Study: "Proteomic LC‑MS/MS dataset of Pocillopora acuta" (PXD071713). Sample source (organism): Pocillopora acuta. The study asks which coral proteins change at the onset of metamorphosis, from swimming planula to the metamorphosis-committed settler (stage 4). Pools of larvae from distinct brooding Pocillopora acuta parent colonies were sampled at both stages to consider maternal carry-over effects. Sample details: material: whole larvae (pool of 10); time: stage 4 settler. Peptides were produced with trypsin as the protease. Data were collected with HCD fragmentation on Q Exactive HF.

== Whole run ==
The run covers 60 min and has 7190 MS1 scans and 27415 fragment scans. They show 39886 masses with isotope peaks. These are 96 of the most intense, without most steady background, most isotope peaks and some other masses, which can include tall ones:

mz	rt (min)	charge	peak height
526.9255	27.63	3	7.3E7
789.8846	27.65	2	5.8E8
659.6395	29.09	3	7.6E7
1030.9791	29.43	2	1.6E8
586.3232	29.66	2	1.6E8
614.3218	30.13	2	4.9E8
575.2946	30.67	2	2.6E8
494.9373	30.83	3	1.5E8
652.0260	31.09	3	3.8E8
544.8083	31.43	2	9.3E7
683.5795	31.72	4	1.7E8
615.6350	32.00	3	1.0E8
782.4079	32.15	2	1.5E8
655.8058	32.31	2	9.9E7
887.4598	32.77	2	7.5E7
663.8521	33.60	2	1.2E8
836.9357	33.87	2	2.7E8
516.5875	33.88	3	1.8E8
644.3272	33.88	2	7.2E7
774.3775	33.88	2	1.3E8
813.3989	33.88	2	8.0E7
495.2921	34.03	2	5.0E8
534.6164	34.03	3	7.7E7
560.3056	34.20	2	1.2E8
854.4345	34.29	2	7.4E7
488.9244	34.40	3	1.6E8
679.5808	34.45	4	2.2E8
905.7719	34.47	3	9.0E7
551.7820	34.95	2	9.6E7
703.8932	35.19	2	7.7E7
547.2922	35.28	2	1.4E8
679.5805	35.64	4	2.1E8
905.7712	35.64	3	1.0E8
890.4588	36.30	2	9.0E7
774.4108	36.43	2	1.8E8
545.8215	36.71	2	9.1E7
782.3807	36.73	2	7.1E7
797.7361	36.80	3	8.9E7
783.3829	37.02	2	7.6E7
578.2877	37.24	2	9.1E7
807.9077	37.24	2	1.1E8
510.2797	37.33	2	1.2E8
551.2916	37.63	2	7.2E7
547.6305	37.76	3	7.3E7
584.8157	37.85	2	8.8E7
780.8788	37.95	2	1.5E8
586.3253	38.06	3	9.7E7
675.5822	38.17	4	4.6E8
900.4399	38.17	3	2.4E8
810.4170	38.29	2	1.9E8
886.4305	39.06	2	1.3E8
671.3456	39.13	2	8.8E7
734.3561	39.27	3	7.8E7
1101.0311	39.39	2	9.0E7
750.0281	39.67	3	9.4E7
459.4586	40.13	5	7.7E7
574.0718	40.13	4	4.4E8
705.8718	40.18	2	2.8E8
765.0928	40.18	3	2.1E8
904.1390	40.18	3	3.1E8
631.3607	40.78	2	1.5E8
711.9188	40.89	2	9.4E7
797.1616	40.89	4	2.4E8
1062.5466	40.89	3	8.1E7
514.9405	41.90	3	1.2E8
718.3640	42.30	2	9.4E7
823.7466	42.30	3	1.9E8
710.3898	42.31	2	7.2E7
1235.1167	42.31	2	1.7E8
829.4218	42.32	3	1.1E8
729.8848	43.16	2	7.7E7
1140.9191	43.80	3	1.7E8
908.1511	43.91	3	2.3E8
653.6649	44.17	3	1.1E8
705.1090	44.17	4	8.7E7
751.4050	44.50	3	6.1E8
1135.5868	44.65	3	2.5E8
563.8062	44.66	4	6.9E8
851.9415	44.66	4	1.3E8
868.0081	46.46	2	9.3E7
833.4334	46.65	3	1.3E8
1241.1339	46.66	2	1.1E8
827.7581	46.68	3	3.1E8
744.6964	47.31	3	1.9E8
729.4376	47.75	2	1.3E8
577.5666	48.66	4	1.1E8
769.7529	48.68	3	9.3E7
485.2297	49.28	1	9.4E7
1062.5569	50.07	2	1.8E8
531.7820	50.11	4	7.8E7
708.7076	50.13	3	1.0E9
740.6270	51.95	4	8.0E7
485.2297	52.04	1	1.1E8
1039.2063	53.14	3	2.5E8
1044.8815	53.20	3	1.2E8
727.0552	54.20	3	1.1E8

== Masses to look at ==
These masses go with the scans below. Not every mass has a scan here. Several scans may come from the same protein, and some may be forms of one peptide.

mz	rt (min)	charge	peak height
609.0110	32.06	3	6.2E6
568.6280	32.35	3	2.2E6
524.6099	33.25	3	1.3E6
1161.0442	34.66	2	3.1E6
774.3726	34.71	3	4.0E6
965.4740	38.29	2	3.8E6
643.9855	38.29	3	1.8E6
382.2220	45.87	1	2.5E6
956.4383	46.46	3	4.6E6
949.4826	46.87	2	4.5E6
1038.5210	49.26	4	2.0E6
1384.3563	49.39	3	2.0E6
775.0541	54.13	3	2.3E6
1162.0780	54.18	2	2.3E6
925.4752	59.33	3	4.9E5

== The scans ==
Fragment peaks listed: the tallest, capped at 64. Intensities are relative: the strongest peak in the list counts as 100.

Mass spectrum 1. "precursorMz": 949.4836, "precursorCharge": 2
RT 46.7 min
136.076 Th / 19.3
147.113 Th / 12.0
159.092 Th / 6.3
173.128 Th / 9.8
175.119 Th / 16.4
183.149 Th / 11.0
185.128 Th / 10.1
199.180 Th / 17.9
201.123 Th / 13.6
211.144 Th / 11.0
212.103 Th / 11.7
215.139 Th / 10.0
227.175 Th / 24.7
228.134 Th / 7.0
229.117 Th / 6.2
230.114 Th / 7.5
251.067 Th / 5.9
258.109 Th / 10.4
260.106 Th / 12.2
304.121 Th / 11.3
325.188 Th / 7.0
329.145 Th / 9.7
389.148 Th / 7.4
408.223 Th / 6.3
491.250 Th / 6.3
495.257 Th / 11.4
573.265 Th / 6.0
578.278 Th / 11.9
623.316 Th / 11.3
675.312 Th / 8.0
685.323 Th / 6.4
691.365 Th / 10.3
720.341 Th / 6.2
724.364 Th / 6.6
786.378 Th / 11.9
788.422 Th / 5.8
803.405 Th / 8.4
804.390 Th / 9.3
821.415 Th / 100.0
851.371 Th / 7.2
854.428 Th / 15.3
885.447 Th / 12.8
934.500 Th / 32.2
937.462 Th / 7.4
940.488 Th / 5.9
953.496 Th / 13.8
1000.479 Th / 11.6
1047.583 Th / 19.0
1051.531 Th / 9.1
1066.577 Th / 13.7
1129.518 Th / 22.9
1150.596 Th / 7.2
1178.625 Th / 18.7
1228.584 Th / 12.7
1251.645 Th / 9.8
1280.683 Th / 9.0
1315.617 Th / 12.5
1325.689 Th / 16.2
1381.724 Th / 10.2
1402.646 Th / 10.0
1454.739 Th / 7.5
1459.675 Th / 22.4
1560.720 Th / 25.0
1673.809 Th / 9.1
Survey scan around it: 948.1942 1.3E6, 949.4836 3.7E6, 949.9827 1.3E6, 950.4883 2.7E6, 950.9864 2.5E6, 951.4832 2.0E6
Sequence: LAMQEFMLLPTGASNFK
How sure: 0.99
Protein: Enolase (PMEA_00028253, A0AAU9XQJ5, Pocillopora meandrina)
Ion assignments:
mz,ion
147.11,y_1+
185.13,b_2+
212.10,internal-TGA-H2O
230.11,internal-TGA
389.15,internal-MQE
408.22,y_3+
495.26,y_4+
573.27,b_5+
623.32,y_6+
720.34,b_6+
724.36,y_7+
803.41,y_8-H2O+
804.39,y_8-NH3+
821.42,y_8+
851.37,b_7+
934.50,y_9+
1047.58,y_10+
1178.63,y_11+
1325.69,y_12+
1454.74,y_13+

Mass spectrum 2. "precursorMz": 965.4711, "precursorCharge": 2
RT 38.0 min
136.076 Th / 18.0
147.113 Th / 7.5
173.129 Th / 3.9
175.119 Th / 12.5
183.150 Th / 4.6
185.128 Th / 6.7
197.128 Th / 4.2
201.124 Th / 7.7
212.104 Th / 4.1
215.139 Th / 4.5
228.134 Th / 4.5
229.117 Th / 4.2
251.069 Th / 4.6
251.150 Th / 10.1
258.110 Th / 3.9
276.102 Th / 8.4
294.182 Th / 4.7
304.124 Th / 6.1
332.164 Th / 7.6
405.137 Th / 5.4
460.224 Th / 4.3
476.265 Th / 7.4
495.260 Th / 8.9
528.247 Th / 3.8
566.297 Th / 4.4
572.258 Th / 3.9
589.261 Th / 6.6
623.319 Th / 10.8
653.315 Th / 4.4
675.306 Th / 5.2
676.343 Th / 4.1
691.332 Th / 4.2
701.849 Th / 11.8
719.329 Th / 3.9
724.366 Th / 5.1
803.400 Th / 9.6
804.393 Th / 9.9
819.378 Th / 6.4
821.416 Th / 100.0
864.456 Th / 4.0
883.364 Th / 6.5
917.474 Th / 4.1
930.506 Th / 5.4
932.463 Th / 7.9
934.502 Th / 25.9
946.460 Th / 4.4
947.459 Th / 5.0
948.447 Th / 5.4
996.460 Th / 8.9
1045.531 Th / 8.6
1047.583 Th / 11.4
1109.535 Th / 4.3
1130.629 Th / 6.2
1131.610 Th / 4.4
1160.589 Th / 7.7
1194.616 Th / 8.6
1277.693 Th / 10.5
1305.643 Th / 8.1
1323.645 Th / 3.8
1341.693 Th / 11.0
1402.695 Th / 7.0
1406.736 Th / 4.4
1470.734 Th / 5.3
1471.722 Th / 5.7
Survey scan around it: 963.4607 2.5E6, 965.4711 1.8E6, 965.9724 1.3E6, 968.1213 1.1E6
Relative to scan 1, this peptide measures about 31.97 Da heavier. The peaks in common include scan 1's b_2+, y_1+, y_4+, y_6+, y_7+, y_8+, y_9+ and y_10+. Shifted by that mass: that scan's b_7+ to 883.36.
Sequence: LAM(+15.99)QEFM(+15.99)LLPTGASNFK
How sure: 0.99
Protein: Enolase (PMEA_00028253, A0AAU9XQJ5, Pocillopora meandrina)
Ion assignments:
mz,ion
147.11,y_1+
185.13,b_2+
258.11,internal-QE
276.10,internal-M(+15.99)Q
294.18,y_2+
332.16,b_3+
460.22,b_4+
495.26,y_4+
528.25,internal-PTGASN
566.30,y_5+
589.26,b_5+
623.32,y_6+
724.37,y_7+
803.40,y_8-H2O+
804.39,y_8-NH3+
819.38,b_7-CH4SO+
821.42,y_8+
883.36,b_7+
917.47,y_9-NH3+
932.46,b_8-CH4SO+
934.50,y_9+
996.46,b_8+
1047.58,y_10+
1109.54,b_9+
1130.63,y_11-CH4SO+
1194.62,y_11+
1277.69,y_12-CH4SO+
1341.69,y_12+
1406.74,y_13-CH4SO+
1470.73,y_13+

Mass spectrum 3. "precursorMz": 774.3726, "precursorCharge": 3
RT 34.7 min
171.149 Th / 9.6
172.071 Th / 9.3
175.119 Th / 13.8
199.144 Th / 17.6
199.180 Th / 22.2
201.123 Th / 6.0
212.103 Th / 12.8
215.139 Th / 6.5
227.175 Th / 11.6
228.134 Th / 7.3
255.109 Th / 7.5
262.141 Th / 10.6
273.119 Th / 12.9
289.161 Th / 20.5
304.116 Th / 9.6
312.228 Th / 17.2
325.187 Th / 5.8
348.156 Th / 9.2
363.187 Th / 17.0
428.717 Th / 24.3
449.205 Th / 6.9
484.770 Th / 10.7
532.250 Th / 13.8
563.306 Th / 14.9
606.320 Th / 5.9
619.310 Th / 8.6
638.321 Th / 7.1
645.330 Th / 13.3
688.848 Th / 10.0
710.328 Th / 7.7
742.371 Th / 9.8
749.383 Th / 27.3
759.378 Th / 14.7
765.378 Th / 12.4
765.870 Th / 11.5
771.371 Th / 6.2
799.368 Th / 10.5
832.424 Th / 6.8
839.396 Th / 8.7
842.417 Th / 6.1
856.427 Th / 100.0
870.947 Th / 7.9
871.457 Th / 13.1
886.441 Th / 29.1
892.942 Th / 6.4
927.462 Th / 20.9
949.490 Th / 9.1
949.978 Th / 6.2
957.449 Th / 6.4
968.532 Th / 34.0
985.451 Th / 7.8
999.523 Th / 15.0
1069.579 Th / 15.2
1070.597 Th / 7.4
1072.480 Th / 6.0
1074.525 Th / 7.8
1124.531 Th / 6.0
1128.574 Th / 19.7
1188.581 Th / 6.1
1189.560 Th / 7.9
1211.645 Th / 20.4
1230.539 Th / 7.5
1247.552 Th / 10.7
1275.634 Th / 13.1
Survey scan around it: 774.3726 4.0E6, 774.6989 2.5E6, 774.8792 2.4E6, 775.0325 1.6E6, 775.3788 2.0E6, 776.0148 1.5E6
Sequence: YGIDAVNVGDEGGFAPNIQDNR
How sure: 0.90
Protein: Enolase (PMEA_00028253, A0AAU9XQJ5, Pocillopora meandrina)
Ion assignments:
mz,ion
175.12,y_1+
289.16,y_2+
325.19,internal-PNI
428.72,y_7++
449.21,b_4+
532.25,y_4+
619.31,b_6+
645.33,y_5+
759.38,y_6+
832.42,b_8+
839.40,y_7-NH3+
856.43,y_7+
927.46,y_8+
985.45,y_19-H2O++
1074.53,y_9+
1188.58,y_11+
1230.54,b_13-NH3+
1247.55,b_13+

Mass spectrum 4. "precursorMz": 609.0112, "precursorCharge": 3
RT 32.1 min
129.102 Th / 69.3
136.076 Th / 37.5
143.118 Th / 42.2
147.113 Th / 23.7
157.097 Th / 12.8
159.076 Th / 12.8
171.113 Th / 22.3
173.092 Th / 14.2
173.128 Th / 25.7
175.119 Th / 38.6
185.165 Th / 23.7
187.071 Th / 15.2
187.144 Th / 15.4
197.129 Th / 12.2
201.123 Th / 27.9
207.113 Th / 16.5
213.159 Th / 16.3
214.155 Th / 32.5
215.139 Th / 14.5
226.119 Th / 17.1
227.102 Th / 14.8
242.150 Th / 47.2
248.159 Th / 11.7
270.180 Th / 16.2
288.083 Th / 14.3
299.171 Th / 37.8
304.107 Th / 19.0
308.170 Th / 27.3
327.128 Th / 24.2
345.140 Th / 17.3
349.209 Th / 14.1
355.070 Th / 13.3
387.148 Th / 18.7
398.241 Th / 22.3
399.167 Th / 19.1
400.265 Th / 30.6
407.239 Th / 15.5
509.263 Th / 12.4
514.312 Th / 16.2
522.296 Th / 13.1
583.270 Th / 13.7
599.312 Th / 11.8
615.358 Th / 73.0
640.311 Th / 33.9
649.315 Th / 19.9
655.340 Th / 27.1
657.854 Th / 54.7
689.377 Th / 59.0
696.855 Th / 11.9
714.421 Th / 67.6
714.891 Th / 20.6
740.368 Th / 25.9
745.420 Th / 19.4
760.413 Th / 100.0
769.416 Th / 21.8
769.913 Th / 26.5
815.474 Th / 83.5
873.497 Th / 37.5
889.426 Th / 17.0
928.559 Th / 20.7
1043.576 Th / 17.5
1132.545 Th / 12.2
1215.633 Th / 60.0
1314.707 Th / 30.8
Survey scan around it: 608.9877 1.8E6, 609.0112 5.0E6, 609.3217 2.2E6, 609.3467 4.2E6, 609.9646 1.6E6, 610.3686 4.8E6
Sequence: VGIQIVGDDLTVTNPKR
How sure: 0.99
Protein: Enolase (PMEA_00028253, A0AAU9XQJ5, Pocillopora meandrina)
Ion assignments:
mz,ion
129.10,a_2+
157.10,b_2+
175.12,y_1+
270.18,b_3+
288.08,internal-GDD
299.17,internal-GIQ
387.15,internal-VGDD
398.24,b_4+
400.27,y_3+
514.31,y_4+
522.30,y_9++
599.31,y_11-H2O++
615.36,y_5+
657.85,y_12++
714.42,y_6+
769.42,y_14-H2O++
769.91,y_14-NH3++
815.47,y_7+
928.56,y_8+
1043.58,y_9+
1215.63,y_11+
1314.71,y_12+

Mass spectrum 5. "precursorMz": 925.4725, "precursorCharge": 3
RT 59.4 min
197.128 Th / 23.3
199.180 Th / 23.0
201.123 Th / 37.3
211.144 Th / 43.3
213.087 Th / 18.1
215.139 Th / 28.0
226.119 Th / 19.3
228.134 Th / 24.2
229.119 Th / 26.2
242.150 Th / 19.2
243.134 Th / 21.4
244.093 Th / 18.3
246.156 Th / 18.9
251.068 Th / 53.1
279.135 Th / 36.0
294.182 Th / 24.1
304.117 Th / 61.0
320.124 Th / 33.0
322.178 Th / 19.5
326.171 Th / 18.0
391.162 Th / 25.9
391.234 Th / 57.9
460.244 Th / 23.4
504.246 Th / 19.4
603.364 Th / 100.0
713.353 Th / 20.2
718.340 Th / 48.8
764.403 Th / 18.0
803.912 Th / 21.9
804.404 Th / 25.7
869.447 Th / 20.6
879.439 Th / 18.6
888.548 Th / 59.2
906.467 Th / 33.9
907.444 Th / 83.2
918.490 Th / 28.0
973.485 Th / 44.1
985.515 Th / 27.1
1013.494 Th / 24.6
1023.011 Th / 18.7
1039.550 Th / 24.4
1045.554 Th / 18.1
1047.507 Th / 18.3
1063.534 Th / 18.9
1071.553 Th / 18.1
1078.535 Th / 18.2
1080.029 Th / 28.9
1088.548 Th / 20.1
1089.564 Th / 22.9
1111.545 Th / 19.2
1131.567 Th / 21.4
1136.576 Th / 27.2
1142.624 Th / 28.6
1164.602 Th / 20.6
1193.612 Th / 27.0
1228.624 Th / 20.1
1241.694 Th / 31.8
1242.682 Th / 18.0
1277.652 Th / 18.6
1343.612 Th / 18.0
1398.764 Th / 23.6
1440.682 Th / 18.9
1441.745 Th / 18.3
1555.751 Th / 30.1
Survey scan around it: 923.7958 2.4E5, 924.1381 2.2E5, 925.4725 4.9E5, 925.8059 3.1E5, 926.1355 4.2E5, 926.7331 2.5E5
Sequence: not identified

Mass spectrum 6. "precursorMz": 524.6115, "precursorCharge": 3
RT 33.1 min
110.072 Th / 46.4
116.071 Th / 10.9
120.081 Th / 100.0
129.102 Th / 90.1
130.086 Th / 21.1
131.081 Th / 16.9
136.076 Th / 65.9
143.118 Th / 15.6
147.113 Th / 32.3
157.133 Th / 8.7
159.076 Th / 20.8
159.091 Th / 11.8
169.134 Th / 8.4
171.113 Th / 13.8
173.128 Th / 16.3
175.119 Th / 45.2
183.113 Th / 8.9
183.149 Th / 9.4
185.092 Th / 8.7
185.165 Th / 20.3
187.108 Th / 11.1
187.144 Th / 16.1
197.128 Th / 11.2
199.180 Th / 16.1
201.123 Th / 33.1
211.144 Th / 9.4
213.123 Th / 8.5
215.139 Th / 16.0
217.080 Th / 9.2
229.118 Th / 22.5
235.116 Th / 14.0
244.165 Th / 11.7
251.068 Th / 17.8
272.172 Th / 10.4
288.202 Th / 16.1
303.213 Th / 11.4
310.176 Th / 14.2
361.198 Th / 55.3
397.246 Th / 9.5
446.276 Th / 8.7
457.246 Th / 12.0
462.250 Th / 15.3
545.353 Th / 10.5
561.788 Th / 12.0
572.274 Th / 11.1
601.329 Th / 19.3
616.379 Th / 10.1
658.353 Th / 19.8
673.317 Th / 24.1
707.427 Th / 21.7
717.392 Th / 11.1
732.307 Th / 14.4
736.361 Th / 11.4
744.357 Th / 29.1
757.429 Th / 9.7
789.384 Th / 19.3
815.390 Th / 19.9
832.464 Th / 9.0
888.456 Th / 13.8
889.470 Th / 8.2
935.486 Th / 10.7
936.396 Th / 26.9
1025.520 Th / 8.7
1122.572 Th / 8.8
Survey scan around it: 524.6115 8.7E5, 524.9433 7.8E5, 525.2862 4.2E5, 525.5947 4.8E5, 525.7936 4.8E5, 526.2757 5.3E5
Sequence: IKIGMDVAASEFYK
How sure: 0.99
Protein: Enolase (PMEA_00028253, A0AAU9XQJ5, Pocillopora meandrina)
Ion assignments:
mz,ion
120.08,F immonium
129.10,y_1-H2O+
130.09,y_1-NH3+
136.08,Y immonium
147.11,y_1+
169.13,b_3-H2O++
272.17,b_5++
310.18,y_2+
457.25,y_3+
658.35,b_6+
673.32,y_5+
744.36,y_6+
757.43,b_7+
815.39,y_7+

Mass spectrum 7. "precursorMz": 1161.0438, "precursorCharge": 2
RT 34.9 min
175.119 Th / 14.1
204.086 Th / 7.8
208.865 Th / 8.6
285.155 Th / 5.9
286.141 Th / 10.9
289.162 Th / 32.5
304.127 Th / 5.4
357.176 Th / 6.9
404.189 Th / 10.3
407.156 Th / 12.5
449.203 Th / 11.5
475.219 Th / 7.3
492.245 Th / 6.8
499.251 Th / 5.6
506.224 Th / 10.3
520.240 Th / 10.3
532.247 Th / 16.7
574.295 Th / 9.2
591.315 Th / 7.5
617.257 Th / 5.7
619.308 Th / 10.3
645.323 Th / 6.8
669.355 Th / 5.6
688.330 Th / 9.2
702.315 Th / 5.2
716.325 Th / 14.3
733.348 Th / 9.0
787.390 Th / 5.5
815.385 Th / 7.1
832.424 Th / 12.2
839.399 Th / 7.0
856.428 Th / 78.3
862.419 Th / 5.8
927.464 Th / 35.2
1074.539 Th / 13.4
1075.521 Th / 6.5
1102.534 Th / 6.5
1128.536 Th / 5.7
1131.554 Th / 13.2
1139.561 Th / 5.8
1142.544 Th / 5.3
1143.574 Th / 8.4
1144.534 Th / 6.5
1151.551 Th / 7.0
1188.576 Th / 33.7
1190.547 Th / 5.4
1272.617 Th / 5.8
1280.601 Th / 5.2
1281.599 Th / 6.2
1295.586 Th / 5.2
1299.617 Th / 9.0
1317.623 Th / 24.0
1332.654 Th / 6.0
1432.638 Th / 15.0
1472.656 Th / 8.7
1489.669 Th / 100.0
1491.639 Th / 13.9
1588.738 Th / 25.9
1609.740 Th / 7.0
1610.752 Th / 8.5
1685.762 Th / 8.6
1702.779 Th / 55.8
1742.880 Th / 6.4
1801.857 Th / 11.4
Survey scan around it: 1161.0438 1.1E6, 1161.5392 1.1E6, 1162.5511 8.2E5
Same neutral mass as scan 3, in a different charge state and at about the same time. Shared peaks include scan 3's b_8+, y_1+, y_2+, y_4+, y_7+, y_8+, y_9+ and y_11+.
Sequence: YGIDAVNVGDEGGFAPNIQDNR
How sure: 0.99
Protein: Enolase (PMEA_00028253, A0AAU9XQJ5, Pocillopora meandrina)
Ion assignments:
mz,ion
175.12,y_1+
285.16,internal-AVN
286.14,internal-GID
289.16,y_2+
357.18,internal-IQD
404.19,y_3+
449.20,b_4+
492.25,a_5+
520.24,b_5+
532.25,y_4+
591.32,a_6+
619.31,b_6+
716.33,b_7-NH3+
733.35,b_7+
815.39,b_8-NH3+
832.42,b_8+
839.40,y_7-NH3+
856.43,y_7+
927.46,y_8+
1074.54,y_9+
1131.55,y_10+
1188.58,y_11+
1299.62,y_12-H2O+
1317.62,y_12+
1432.64,y_13+
1489.67,y_14+
1588.74,y_15+
1685.76,y_16-NH3+
1702.78,y_16+
1801.86,y_17+

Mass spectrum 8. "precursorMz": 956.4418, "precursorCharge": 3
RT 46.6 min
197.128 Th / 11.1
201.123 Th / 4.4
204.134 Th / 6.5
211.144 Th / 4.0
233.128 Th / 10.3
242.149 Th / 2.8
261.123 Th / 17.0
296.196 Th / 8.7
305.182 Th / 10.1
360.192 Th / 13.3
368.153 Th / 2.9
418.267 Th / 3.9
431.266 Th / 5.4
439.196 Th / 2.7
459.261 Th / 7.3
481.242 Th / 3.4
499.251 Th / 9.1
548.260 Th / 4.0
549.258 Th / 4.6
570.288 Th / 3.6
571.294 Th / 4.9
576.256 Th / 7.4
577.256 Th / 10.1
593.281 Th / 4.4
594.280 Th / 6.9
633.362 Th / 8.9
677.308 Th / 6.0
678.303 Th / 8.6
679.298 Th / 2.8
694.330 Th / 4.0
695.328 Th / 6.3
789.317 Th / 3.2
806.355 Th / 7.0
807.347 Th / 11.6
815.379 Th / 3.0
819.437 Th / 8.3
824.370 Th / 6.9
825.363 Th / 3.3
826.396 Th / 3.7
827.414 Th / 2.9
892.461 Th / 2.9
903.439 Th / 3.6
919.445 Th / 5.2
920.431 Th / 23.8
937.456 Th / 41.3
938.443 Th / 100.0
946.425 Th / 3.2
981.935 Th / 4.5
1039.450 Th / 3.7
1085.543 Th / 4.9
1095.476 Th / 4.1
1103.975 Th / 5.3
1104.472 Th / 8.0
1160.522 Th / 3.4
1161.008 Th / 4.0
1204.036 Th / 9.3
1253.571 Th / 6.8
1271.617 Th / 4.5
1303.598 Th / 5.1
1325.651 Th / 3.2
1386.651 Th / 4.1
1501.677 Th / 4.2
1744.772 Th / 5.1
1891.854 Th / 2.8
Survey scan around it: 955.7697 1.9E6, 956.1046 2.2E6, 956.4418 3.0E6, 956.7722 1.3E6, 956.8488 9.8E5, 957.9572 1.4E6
Sequence: YPVVSIEDAFDQDDWEHWSQLTGK selected as M+2
How sure: 0.99
Protein: Enolase (PMEA_00028253, A0AAU9XQJ5, Pocillopora meandrina)
Ion assignments:
mz,ion
201.12,y_4-NH3++
204.13,y_2+
233.13,a_2+
261.12,b_2+
296.20,internal-PVV
305.18,y_3+
360.19,b_3+
418.27,y_4+
431.27,a_4+
459.26,b_4+
633.36,y_6+
806.36,y_13-H2O++
815.38,y_13++
819.44,y_7+
903.44,b_8+
946.43,y_15++
981.94,y_16++
1039.45,y_17++
1085.54,y_9+
1095.48,y_18-NH3++
1103.98,y_18++
1104.47,y_18++ M+1
1160.52,y_19++
1204.04,y_20++
1253.57,y_21++
1271.62,y_10+
1386.65,y_11+
1501.68,y_12+
1744.77,y_14+
1891.85,y_15+

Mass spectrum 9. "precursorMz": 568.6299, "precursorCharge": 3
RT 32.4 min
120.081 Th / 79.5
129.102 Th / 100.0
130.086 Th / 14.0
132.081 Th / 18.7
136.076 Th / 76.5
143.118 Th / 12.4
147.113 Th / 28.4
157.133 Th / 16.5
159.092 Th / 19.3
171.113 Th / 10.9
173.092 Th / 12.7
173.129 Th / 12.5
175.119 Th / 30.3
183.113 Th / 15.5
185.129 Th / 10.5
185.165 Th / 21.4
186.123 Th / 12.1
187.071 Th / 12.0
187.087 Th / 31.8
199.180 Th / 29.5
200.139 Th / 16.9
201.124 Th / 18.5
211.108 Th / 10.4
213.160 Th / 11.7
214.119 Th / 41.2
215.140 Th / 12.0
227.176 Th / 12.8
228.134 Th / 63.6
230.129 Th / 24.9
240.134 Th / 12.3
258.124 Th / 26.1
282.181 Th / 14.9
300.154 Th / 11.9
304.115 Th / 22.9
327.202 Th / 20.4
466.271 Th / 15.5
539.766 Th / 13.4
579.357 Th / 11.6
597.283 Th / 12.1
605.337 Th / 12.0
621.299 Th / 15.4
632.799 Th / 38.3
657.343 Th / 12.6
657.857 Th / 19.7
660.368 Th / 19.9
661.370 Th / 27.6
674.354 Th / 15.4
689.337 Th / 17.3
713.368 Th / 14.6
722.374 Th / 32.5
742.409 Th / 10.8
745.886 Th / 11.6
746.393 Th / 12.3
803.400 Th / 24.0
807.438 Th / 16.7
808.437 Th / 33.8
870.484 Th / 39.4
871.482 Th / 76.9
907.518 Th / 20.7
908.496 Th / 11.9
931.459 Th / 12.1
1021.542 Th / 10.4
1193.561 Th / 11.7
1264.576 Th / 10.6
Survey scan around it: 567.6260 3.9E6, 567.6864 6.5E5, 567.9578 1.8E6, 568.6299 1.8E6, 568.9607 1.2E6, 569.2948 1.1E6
Sequence: NVIWLDKC(+57.02)TNVWR
How sure: 0.30
Protein: F-box domain-containing protein (PMEA_00000202, A0AAU9VII3, Pocillopora meandrina), if the peptide is right
Ion assignments:
mz,ion
159.09,W immonium
175.12,y_1+
186.12,a_2+
214.12,b_2+
327.20,b_3+
539.77,y_8++
657.34,y_5-H2O+
689.34,y_10++
745.89,y_11++
746.39,y_11++ M+1

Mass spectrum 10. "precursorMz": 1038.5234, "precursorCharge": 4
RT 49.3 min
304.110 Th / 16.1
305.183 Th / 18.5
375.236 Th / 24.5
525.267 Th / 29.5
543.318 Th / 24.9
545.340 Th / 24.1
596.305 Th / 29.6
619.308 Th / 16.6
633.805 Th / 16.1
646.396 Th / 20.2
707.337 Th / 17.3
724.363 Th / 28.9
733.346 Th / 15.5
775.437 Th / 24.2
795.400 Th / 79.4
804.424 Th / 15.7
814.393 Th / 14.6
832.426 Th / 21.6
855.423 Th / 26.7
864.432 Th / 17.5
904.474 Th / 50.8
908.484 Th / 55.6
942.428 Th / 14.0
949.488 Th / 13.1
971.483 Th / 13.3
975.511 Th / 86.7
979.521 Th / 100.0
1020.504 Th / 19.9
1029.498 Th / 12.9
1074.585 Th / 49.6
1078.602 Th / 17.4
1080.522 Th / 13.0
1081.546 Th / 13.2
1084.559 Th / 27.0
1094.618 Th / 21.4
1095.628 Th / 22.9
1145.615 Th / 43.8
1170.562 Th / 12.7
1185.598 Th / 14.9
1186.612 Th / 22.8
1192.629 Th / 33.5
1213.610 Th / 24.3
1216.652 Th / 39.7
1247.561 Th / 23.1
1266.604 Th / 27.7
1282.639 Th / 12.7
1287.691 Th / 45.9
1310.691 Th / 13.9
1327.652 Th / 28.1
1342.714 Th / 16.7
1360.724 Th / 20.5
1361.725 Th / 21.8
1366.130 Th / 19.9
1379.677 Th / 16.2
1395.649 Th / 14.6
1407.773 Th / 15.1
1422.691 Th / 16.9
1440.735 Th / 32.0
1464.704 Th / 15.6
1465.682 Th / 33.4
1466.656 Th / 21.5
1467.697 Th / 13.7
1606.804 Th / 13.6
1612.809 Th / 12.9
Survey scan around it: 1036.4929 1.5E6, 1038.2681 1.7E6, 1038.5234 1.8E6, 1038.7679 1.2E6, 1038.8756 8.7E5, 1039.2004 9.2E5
Sequence: YGIDAVNVGDEGGFAPNIQDNREGLELLNVAIAQAGYTGK selected as M+2
How sure: 0.90
Protein: Enolase (PMEA_00028253, A0AAU9XQJ5, Pocillopora meandrina)
Ion assignments:
mz,ion
305.18,y_3+
525.27,y_5+
596.31,y_6+
619.31,b_6+
707.34,y_7-NH3+
724.36,y_7+
733.35,b_7+
795.40,y_8+
804.42,a_8+
814.39,b_8-H2O+
832.43,b_8+
908.48,y_9+
979.52,y_10+
1078.60,y_11+
1192.63,y_12+
1247.56,b_13+
1287.69,y_13-H2O+
1342.71,y_25++
1366.13,b_26++
1422.69,b_27++
1465.68,b_15+
1612.81,b_31-NH3++

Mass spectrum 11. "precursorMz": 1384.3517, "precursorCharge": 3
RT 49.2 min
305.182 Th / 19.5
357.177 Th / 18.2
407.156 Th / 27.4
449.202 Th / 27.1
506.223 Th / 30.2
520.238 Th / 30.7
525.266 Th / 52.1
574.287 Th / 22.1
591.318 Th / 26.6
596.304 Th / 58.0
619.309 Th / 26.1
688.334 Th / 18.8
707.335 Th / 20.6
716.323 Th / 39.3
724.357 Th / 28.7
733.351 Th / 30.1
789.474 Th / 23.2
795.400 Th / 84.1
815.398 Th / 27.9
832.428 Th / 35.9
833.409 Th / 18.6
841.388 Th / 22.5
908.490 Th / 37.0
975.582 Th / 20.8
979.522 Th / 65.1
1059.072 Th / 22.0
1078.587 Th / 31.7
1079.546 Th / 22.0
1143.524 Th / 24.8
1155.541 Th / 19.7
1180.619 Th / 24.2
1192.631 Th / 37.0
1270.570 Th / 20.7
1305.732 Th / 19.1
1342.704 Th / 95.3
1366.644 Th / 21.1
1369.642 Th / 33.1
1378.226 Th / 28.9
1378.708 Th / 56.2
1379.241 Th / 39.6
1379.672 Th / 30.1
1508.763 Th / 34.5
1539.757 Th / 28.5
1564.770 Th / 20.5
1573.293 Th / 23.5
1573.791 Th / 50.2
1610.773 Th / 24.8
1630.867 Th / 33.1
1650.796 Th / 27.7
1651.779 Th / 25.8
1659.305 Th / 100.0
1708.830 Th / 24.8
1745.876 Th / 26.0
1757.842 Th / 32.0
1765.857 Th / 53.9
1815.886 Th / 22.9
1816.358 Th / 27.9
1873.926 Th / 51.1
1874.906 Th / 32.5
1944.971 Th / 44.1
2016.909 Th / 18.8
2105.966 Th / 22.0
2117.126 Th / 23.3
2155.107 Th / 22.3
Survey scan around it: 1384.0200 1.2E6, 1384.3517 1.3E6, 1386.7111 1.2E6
Sequence: YGIDAVNVGDEGGFAPNIQDNREGLELLNVAIAQAGYTGK selected as M+2
How sure: 0.95
Protein: Enolase (PMEA_00028253, A0AAU9XQJ5, Pocillopora meandrina)
Ion assignments:
mz,ion
305.18,y_3+
357.18,internal-IQD
449.20,b_4+
520.24,b_5+
525.27,y_5+
591.32,a_6+
596.30,y_6+
619.31,b_6+
707.34,y_7-NH3+
716.32,b_7-NH3+
724.36,y_7+
733.35,b_7+
795.40,y_8+
815.40,b_8-NH3+
832.43,b_8+
908.49,y_9+
979.52,y_10+
1059.07,y_20++
1078.59,y_11+
1143.52,b_22-NH3++
1180.62,y_22++
1192.63,y_12+
1305.73,y_13+
1342.70,y_25++
1378.23,y_26++
1508.76,y_29++
1564.77,y_30-NH3++
1573.29,y_30++
1573.79,y_30++ M+1
1650.80,y_32-NH3++
1659.31,y_32++
1708.83,y_33++
1765.86,y_34++
2117.13,y_20+

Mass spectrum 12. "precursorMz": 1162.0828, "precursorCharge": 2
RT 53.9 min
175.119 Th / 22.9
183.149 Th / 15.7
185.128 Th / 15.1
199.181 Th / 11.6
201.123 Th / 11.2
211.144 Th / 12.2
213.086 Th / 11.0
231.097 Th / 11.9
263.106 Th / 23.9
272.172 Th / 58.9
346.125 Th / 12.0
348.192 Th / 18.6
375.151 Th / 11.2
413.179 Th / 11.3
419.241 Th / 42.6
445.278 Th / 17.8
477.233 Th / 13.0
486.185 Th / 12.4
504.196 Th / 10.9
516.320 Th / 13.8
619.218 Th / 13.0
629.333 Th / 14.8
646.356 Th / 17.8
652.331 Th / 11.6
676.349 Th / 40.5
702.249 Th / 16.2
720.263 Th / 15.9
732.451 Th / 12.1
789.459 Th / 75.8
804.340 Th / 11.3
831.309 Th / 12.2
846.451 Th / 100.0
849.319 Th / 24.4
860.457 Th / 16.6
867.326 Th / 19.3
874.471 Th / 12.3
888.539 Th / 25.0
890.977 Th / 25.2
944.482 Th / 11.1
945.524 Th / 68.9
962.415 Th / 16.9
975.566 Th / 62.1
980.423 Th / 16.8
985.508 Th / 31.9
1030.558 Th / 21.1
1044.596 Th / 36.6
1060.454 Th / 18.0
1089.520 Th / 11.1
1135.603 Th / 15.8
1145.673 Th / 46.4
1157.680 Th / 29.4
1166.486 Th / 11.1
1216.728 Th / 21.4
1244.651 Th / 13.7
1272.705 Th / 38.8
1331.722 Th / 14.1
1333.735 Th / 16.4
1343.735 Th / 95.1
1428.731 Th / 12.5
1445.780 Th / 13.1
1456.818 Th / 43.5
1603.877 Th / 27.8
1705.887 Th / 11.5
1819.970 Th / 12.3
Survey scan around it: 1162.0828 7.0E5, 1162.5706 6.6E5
Sequence: SGETEDTFIADLVVGLC(+57.02)AGQIK
How sure: 0.99
Protein: Enolase (PMEA_00028253, A0AAU9XQJ5, Pocillopora meandrina)
Ion assignments:
mz,ion
185.13,internal-IA
213.09,internal-ET-H2O
231.10,internal-ET
346.13,internal-TED
375.15,b_4+
445.28,y_4+
477.23,internal-DTFI
486.19,b_5-H2O+
504.20,b_5+
516.32,y_5+
619.22,b_6+
676.35,y_6+
702.25,b_7-H2O+
720.26,b_7+
846.45,y_8+
849.32,b_8-H2O+
867.33,b_8+
945.52,y_9+
962.42,b_9-H2O+
980.42,b_9+
1044.60,y_10+
1157.68,y_11+
1166.49,b_11+
1272.71,y_12+
1343.74,y_13+
1456.82,y_14+
1603.88,y_15+
1819.97,y_17+

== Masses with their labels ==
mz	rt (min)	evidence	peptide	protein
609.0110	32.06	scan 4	VGIQIVGDDLTVTNPKR	Enolase (A0AAU9XQJ5)
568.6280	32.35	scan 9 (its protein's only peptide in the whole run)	NVIWLDKC(+57.02)TNVWR (only a guess)	F-box domain-containing protein (A0AAU9VII3), if the peptide is right (rests on one peptide)
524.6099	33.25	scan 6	IKIGMDVAASEFYK	Enolase (A0AAU9XQJ5)
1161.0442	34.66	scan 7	YGIDAVNVGDEGGFAPNIQDNR	Enolase (A0AAU9XQJ5)
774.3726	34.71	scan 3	YGIDAVNVGDEGGFAPNIQDNR	Enolase (A0AAU9XQJ5)
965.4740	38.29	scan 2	LAM(+15.99)QEFM(+15.99)LLPTGASNFK	Enolase (A0AAU9XQJ5)
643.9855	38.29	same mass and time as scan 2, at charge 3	LAM(+15.99)QEFM(+15.99)LLPTGASNFK	Enolase (A0AAU9XQJ5)
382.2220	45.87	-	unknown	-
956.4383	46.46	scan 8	YPVVSIEDAFDQDDWEHWSQLTGK selected as M+2	Enolase (A0AAU9XQJ5)
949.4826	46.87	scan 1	LAMQEFMLLPTGASNFK	Enolase (A0AAU9XQJ5)
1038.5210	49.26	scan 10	YGIDAVNVGDEGGFAPNIQDNREGLELLNVAIAQAGYTGK selected as M+2	Enolase (A0AAU9XQJ5)
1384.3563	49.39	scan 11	YGIDAVNVGDEGGFAPNIQDNREGLELLNVAIAQAGYTGK selected as M+2	Enolase (A0AAU9XQJ5)
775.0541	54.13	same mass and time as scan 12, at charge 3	SGETEDTFIADLVVGLC(+57.02)AGQIK	Enolase (A0AAU9XQJ5)
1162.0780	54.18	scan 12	SGETEDTFIADLVVGLC(+57.02)AGQIK	Enolase (A0AAU9XQJ5)
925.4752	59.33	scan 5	unknown	-

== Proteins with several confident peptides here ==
- Scans 1, 2, 3, 4, 6, 7, 8, 10, 11 and 12: 7 peptides of Enolase (PMEA_00028253, A0AAU9XQJ5, Pocillopora meandrina). These scans cover residues 203-219, 240-293, 328-368 and 414-435 of its 474 residues.